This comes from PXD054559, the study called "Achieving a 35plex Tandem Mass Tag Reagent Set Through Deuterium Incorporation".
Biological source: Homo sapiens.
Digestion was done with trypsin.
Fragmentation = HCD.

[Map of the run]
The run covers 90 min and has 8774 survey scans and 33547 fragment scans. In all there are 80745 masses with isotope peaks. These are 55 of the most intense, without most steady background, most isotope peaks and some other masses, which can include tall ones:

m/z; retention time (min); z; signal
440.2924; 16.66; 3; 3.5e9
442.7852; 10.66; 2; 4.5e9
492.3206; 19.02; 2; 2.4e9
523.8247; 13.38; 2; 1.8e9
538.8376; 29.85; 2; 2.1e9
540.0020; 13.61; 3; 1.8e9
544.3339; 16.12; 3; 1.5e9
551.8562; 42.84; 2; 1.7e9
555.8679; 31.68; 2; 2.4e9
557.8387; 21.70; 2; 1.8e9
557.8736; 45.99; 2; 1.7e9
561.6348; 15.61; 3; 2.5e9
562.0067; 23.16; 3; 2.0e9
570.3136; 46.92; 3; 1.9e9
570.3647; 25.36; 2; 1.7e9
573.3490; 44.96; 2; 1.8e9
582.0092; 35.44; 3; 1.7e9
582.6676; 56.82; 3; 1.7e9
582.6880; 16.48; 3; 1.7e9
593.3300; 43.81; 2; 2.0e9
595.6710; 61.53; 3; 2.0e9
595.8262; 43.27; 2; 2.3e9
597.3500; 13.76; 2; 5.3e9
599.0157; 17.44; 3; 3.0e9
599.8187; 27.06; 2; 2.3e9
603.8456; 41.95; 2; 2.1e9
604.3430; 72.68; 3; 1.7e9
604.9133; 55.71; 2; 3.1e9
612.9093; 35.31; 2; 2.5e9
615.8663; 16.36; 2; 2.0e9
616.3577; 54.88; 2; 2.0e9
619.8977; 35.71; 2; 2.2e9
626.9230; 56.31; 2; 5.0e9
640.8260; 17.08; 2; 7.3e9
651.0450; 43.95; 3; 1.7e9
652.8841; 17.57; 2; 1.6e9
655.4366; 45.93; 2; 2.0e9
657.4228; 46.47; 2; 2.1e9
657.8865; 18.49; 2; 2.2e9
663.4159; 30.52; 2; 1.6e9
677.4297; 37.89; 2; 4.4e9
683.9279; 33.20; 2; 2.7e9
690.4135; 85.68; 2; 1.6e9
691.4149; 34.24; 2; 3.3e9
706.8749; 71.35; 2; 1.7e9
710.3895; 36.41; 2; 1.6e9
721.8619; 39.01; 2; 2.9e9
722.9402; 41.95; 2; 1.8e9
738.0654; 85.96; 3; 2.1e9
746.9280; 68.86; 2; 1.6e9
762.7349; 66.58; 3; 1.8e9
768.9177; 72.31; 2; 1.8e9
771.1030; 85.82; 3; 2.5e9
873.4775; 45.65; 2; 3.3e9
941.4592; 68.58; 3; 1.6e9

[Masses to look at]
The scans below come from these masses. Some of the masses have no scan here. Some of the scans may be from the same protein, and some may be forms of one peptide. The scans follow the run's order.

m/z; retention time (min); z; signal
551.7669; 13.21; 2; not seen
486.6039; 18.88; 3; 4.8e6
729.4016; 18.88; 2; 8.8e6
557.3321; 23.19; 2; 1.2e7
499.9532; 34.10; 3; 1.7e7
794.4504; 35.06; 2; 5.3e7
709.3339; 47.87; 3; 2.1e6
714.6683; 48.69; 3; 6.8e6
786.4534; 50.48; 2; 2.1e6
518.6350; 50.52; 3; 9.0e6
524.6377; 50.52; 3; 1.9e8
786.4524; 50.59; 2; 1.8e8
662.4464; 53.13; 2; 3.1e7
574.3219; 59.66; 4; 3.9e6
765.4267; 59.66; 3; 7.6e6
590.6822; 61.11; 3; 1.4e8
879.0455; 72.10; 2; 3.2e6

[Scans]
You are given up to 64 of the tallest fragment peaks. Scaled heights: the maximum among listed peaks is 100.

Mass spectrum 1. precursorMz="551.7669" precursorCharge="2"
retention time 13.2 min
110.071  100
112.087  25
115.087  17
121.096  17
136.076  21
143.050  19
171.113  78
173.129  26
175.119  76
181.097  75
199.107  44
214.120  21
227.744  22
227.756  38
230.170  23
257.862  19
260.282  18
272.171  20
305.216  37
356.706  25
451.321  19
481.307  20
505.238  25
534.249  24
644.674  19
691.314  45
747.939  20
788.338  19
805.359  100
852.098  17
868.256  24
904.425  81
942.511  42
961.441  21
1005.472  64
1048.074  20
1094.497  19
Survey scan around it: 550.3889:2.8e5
Peptide call: unidentified

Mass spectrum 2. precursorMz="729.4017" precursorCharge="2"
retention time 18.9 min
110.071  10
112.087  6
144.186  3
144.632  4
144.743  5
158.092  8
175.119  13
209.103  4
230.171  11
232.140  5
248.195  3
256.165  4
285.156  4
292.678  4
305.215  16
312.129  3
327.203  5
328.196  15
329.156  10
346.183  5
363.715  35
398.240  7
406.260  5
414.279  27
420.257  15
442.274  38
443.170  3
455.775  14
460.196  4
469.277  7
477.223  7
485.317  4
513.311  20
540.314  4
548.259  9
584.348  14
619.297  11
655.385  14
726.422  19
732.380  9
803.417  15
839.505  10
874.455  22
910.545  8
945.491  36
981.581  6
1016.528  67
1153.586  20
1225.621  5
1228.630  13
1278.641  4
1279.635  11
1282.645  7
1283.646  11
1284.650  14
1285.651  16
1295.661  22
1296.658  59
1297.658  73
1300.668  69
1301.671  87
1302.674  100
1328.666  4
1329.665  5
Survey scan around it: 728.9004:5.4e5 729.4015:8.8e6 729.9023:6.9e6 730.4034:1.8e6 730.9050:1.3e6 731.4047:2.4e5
Peptide call: [TMTpro]-HAAAALAAMNGR (prob. 99%)
Protein: Cytotoxic granule associated RNA binding protein TIA1 (TIA1, P31483)
Fragment ions: y1 = 175.119; y2 = 232.140; y3 = 346.183; y4 = 477.223; y5 = 548.259; y6 = 619.297; y7 = 732.380; y8 = 803.417; y9 = 874.455; y10 = 945.491; y11 = 1016.528; b1 = 442.274; b2 = 513.311; b3 = 584.348; b4 = 655.385; b5 = 726.422; b6 = 839.505; b6²⁺ = 420.257; b7 = 910.545; b7²⁺ = 455.775; b8 = 981.581; y1-NH3 = 158.092; y3-NH3 = 329.156; y4-NH3 = 460.196; a1 = 414.279; a2 = 485.317; internal-AAL = 256.165; internal-AAAA = 285.156; internal-AAAL = 327.203; immonium H = 110.071; immonium R-NH3 = 112.087; intact tag = 305.215

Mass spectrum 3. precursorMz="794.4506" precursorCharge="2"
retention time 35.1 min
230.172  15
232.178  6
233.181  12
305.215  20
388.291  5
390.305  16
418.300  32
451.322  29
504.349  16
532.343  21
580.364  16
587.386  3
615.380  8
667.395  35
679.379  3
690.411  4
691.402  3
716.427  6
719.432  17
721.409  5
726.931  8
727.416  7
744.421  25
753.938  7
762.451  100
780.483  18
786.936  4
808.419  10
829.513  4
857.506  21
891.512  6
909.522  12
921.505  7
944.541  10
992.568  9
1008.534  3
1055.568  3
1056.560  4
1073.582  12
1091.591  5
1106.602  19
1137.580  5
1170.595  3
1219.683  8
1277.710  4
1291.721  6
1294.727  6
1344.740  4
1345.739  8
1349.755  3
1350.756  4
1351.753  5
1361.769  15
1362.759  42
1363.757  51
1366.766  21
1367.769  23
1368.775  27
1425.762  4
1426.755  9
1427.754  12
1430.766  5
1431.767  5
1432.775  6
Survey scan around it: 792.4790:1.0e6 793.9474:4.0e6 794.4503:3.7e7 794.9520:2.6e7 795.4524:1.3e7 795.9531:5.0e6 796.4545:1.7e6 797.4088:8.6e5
Peptide call: [TMTpro]-LNM[Oxidation]ELSEK[TMTpro] (prob. 99%)
Protein: Endoplasmic reticulum resident protein 29 (ERP29, P30040)
Fragment ions: y1 = 451.322; y2 = 580.364; y3 = 667.395; y4 = 780.483; y5 = 909.522; y6 = 1056.560; y7 = 1170.595; b1 = 418.300; b2 = 532.343; b3 = 679.379; b4 = 808.419; b5 = 921.505; b6 = 1008.534; b7 = 1137.580; y5-H2O = 891.512; y7-CH4SO = 1106.602; b3-CH4SO = 615.380; b4-CH4SO = 744.421; b5-CH4SO = 857.506; b6-CH4SO = 944.541; b7-CH4SO = 1073.582; a1 = 390.305; a2 = 504.349; precursor-CH4SO²⁺ = 762.451; intact tag = 305.215

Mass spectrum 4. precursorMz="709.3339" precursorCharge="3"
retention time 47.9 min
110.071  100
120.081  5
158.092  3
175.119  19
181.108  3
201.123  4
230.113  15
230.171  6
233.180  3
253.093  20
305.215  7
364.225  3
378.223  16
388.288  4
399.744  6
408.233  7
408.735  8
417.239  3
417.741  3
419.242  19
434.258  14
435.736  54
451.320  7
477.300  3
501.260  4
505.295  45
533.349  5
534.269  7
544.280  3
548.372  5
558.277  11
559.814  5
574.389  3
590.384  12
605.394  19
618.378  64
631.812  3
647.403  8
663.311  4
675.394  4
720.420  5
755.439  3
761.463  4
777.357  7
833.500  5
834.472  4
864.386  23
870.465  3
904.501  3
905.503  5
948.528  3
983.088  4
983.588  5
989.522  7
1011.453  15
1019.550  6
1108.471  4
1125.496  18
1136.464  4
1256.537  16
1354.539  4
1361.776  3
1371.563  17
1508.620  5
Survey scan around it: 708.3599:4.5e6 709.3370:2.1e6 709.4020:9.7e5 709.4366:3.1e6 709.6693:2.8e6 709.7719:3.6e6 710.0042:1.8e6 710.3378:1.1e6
Peptide call: [TMTpro]-EAIHDMNFSNEDMIR (prob. 90%)
Protein: Transcription elongation factor A protein-like 4 (TCEAL4, Q96EI5) (or a close relative)
Fragment ions: y1 = 175.119; y3 = 419.242; y4 = 534.269; y5 = 663.311; y6 = 777.357; y7 = 864.386; y8 = 1011.453; y9 = 1125.496; y10 = 1256.537; y11 = 1371.563; y12 = 1508.620; b1 = 434.258; b2 = 505.295; b3 = 618.378; b4 = 755.439; b4²⁺ = 378.223; b5 = 870.465; b5²⁺ = 435.736; b6²⁺ = 501.260; b7²⁺ = 558.277; b8²⁺ = 631.812; y1-NH3 = 158.092; y9-NH3 = 1108.471; y11-NH3 = 1354.539; a2 = 477.300; a3 = 590.384; internal-HD = 253.093; immonium H = 110.071; immonium F = 120.081; intact tag = 305.215

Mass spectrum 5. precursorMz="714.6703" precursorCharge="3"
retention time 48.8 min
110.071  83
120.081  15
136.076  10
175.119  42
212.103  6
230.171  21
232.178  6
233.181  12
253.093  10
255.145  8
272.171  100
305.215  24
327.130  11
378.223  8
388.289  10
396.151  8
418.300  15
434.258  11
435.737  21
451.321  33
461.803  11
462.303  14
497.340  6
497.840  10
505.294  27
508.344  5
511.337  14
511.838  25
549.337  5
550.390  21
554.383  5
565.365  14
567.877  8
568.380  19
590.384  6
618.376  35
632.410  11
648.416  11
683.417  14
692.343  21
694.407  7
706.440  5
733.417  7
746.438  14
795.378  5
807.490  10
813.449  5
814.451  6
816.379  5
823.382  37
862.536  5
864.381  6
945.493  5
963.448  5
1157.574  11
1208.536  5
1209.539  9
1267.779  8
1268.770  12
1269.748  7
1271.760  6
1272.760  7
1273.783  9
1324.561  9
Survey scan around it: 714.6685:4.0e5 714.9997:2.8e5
Compared with scan 4, the neutral mass is about 16.01 Da heavier. Recurring here: that scan's b1, b2, b3, b4²⁺, b5²⁺, y1 and y7.
Peptide call: [TMTpro]-EAIHDM[Oxidation]NFSNEDMIR (prob. 90%); else [TMTpro]-EAIHDMNFSNEDM[Oxidation]IR (prob. 10%)
Same sequence; the site is what is uncertain.
Protein: Transcription elongation factor A protein-like 4 (TCEAL4, Q96EI5) (or a close relative)
Fragment ions for the leading candidate: y1 = 175.119; y7 = 864.381; b1 = 434.258; b2 = 505.294; b3 = 618.376; b4²⁺ = 378.223; b5²⁺ = 435.737; y10-CH4SO = 1208.536; a3 = 590.384; immonium H = 110.071; immonium F = 120.081; intact tag = 305.215

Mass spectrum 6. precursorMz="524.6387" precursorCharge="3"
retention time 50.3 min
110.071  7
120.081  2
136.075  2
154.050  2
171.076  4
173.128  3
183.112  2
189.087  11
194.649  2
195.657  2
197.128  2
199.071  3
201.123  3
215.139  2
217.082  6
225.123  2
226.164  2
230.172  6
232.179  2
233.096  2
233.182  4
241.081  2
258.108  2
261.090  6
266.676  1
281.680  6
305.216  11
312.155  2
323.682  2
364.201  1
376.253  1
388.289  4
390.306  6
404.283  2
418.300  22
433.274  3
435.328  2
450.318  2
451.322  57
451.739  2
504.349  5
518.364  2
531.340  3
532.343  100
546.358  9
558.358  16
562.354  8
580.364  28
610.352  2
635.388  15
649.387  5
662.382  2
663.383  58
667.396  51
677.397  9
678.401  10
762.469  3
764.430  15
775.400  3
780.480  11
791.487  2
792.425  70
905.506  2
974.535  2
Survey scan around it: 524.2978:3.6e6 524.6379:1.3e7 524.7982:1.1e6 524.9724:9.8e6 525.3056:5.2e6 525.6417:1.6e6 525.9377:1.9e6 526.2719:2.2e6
Relative to scan 3, the neutral mass is about 15.99 Da lighter. The peaks in common include scan 3's b1, b2, y1, y2, y3 and y4. Shifted by that mass: that scan's b3 to 663.383, b4 to 792.425, b5 to 905.506.
Peptide call: [TMTpro]-LNMELSEK[TMTpro] (prob. 99%)
Protein: Endoplasmic reticulum resident protein 29 (ERP29, P30040)
Fragment ions: y1 = 451.322; y1²⁺ = 226.164; y2 = 580.364; y3 = 667.396; y4 = 780.480; b1 = 418.300; b2 = 532.343; b3 = 663.383; b4 = 792.425; b5 = 905.506; y2-H2O = 562.354; y2-H2O²⁺ = 281.680; y3-H2O = 649.387; y4-H2O = 762.469; b4-NH3 = 775.400; b6-H2O = 974.535; a1 = 390.306; a2 = 504.349; a3 = 635.388; a4 = 764.430; internal-LS-CO = 173.128; internal-LS-H2O = 183.112; internal-SE-CO = 189.087; internal-SE-H2O = 199.071; internal-LS = 201.123; internal-SE = 217.082; internal-ME-CO = 233.096; internal-ME = 261.090; intact tag = 305.216

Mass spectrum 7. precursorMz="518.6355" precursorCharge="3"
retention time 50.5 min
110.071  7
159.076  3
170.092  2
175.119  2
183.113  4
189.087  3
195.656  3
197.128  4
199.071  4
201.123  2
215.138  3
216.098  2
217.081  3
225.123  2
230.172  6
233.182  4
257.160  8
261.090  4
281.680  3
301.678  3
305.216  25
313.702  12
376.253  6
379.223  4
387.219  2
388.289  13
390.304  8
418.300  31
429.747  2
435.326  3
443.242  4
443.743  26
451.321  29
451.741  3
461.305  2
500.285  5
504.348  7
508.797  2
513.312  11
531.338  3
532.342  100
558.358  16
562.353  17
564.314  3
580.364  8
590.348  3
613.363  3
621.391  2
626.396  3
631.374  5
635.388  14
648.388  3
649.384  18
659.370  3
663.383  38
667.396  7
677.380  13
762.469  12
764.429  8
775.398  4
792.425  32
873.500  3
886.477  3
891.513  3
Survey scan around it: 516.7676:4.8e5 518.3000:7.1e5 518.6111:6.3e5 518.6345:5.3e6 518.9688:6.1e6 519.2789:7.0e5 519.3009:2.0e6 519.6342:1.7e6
Peptide call: unidentified

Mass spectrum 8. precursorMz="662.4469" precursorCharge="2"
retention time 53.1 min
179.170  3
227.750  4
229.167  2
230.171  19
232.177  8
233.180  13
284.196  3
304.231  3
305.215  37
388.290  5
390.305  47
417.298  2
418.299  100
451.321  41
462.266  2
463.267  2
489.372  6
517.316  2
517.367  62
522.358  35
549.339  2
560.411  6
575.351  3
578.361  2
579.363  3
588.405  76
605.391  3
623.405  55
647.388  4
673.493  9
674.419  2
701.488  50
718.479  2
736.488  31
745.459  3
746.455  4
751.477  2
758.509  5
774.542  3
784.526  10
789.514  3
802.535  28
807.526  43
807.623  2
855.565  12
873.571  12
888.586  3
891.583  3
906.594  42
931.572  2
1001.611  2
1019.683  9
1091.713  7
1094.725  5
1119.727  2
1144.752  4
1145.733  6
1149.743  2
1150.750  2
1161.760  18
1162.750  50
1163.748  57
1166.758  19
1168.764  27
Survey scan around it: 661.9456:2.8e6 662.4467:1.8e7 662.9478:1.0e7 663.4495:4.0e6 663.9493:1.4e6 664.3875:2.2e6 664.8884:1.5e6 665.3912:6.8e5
Peptide call: [TMTpro]-IVALTAK[TMTpro] (prob. 99%)
Protein: Homologous-pairing protein 2 homolog (PSMC3IP, Q9P2W1)
Fragment ions: y1 = 451.321; y2 = 522.358; y3 = 623.405; y4 = 736.488; y5 = 807.526; y6 = 906.594; b1 = 418.299; b2 = 517.367; b3 = 588.405; b4 = 701.488; b5 = 802.535; b6 = 873.571; y3-H2O = 605.391; y4-H2O = 718.479; y5-H2O = 789.514; y6-H2O = 888.586; b5-H2O = 784.526; b6-H2O = 855.565; a1 = 390.305; a2 = 489.372; a3 = 560.411; a4 = 673.493; a5 = 774.542; internal-VAL = 284.196; intact tag = 305.215

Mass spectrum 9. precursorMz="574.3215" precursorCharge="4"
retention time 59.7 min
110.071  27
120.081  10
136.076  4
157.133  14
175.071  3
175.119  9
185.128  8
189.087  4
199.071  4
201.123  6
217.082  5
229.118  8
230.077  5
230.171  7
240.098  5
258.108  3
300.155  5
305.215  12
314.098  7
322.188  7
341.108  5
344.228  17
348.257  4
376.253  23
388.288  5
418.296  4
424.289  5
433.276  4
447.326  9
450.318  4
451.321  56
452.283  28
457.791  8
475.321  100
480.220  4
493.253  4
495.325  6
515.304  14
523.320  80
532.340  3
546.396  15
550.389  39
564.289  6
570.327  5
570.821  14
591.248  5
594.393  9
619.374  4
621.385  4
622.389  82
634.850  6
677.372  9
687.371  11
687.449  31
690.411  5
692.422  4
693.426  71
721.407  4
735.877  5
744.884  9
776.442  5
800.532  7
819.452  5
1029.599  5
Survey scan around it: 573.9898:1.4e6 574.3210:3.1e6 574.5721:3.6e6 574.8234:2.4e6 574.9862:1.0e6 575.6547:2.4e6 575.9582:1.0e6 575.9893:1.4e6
Peptide call: [TMTpro]-FAVALDSEQN[Deamidated]NIHVK[TMTpro] (prob. 85%); else [TMTpro]-FAVALDSEQNN[Deamidated]IHVK[TMTpro] (prob. 10%)
Same sequence; the site is what is uncertain.
Protein: Transcription elongation factor SPT5 (SUPT5H, O00267)
Fragment ions for the leading candidate: y1 = 451.321; y2 = 550.389; y3 = 687.449; y3²⁺ = 344.228; y4 = 800.532; y5²⁺ = 457.791; y6 = 1029.599; y6²⁺ = 515.304; y9²⁺ = 687.371; y10²⁺ = 744.884; b1 = 452.283; b2 = 523.320; b3 = 622.389; b4 = 693.426; y7-NH3²⁺ = 570.821; y8-H2O²⁺ = 634.850; y10-H2O²⁺ = 735.877; a1 = 424.289; a2 = 495.325; a3 = 594.393; internal-AL-CO = 157.133; internal-AL = 185.128; internal-SE-CO = 189.087; internal-SE-H2O = 199.071; internal-LD-CO = 201.123; internal-SE = 217.082; internal-LD = 229.118; internal-N[Deamidated]N = 230.077; internal-EQ-H2O = 240.098; internal-EQ = 258.108; internal-ALD = 300.155; internal-N[Deamidated]NIH = 480.220; immonium H = 110.071; immonium F = 120.081; intact tag = 305.215

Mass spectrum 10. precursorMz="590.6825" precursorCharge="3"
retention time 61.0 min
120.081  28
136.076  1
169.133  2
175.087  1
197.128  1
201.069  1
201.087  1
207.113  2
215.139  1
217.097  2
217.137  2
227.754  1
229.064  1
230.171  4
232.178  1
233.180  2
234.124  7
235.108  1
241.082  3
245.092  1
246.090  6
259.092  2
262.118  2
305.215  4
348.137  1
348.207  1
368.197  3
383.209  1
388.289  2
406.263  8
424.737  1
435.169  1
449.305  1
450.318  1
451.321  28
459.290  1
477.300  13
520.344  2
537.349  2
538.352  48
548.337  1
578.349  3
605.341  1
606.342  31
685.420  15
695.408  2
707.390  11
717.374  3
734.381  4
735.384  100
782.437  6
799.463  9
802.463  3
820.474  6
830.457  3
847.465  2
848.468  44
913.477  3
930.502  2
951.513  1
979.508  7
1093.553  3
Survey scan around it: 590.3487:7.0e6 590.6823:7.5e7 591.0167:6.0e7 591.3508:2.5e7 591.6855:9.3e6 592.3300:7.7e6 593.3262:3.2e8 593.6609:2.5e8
Peptide call: [TMTpro]-ATEEISK[TMTpro]DLR (prob. 65%)
Protein: ATPase family AAA domain-containing protein 3B (ATAD3B, Q5T9A4), if the peptide is right
Fragment ions: b2 = 477.300; b3 = 606.342; b4 = 735.384; b5 = 848.468; b2-H2O = 459.290; b4-H2O = 717.374; b5-H2O = 830.457; a2 = 449.305; a3 = 578.349; a4 = 707.390; a5 = 820.474; internal-EE-H2O = 241.082; internal-EE = 259.092; internal-SK[TMTpro] = 520.344; internal-K[TMTpro]D = 548.337; intact tag = 305.215

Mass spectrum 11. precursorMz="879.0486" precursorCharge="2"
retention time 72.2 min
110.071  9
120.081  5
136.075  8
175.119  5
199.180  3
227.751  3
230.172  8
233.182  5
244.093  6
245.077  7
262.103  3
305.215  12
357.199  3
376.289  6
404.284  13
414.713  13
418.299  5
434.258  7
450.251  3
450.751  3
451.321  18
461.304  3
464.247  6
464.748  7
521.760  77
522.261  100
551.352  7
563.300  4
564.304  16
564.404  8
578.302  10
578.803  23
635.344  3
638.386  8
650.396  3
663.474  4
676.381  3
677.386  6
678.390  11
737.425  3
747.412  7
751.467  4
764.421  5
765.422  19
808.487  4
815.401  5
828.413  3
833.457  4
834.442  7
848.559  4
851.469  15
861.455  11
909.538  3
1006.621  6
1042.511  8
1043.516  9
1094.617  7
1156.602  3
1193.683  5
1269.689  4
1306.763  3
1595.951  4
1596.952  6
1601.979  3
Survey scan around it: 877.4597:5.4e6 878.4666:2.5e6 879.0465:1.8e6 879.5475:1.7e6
Peptide call: [TMTpro]-VFSLGTGQVIK[TMTpro] (prob. 99%)
Protein: Peptidyl-prolyl cis-trans isomerase FKBP2 (FKBP2, P26885)
Fragment ions: y1 = 451.321; y2 = 564.404; y3 = 663.474; y5 = 848.559; y7 = 1006.621; b1 = 404.284; b2 = 551.352; b3 = 638.386; b4 = 751.467; b5 = 808.487; b6 = 909.538; b8 = 1094.617; b9 = 1193.683; b10 = 1306.763; a1 = 376.289; immonium F = 120.081; intact tag = 305.215

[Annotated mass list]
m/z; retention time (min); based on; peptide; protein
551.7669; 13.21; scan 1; unknown; -
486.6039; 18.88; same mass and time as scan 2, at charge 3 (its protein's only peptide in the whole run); [TMTpro]-HAAAALAAMNGR; TIA1 (rests on one peptide)
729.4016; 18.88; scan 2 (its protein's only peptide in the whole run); [TMTpro]-HAAAALAAMNGR; TIA1 (rests on one peptide)
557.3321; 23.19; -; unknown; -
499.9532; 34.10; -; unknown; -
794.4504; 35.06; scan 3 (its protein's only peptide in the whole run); [TMTpro]-LNM[Oxidation]ELSEK[TMTpro]; ERP29 (rests on one peptide)
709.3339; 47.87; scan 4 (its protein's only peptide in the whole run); [TMTpro]-EAIHDMNFSNEDMIR; TCEAL4 (or a close relative) (rests on one peptide)
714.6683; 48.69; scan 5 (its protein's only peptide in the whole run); [TMTpro]-EAIHDM[Oxidation]NFSNEDMIR (site uncertain); TCEAL4 (or a close relative) (rests on one peptide)
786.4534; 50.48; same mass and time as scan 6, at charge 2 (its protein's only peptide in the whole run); [TMTpro]-LNMELSEK[TMTpro]; ERP29 (rests on one peptide)
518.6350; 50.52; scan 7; unknown; -
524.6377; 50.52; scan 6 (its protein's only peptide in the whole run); [TMTpro]-LNMELSEK[TMTpro]; ERP29 (rests on one peptide)
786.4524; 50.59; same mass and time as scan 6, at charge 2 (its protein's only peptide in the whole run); [TMTpro]-LNMELSEK[TMTpro]; ERP29 (rests on one peptide)
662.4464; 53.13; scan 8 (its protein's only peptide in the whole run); [TMTpro]-IVALTAK[TMTpro]; PSMC3IP (rests on one peptide)
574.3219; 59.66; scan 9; [TMTpro]-FAVALDSEQN[Deamidated]NIHVK[TMTpro] (site uncertain); SUPT5H
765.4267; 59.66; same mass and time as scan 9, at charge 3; [TMTpro]-FAVALDSEQN[Deamidated]NIHVK[TMTpro] (site uncertain); SUPT5H
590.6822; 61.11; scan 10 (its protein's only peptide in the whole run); [TMTpro]-ATEEISK[TMTpro]DLR (uncertain); ATAD3B, if the peptide is right (rests on one peptide)
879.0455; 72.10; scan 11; [TMTpro]-VFSLGTGQVIK[TMTpro]; FKBP2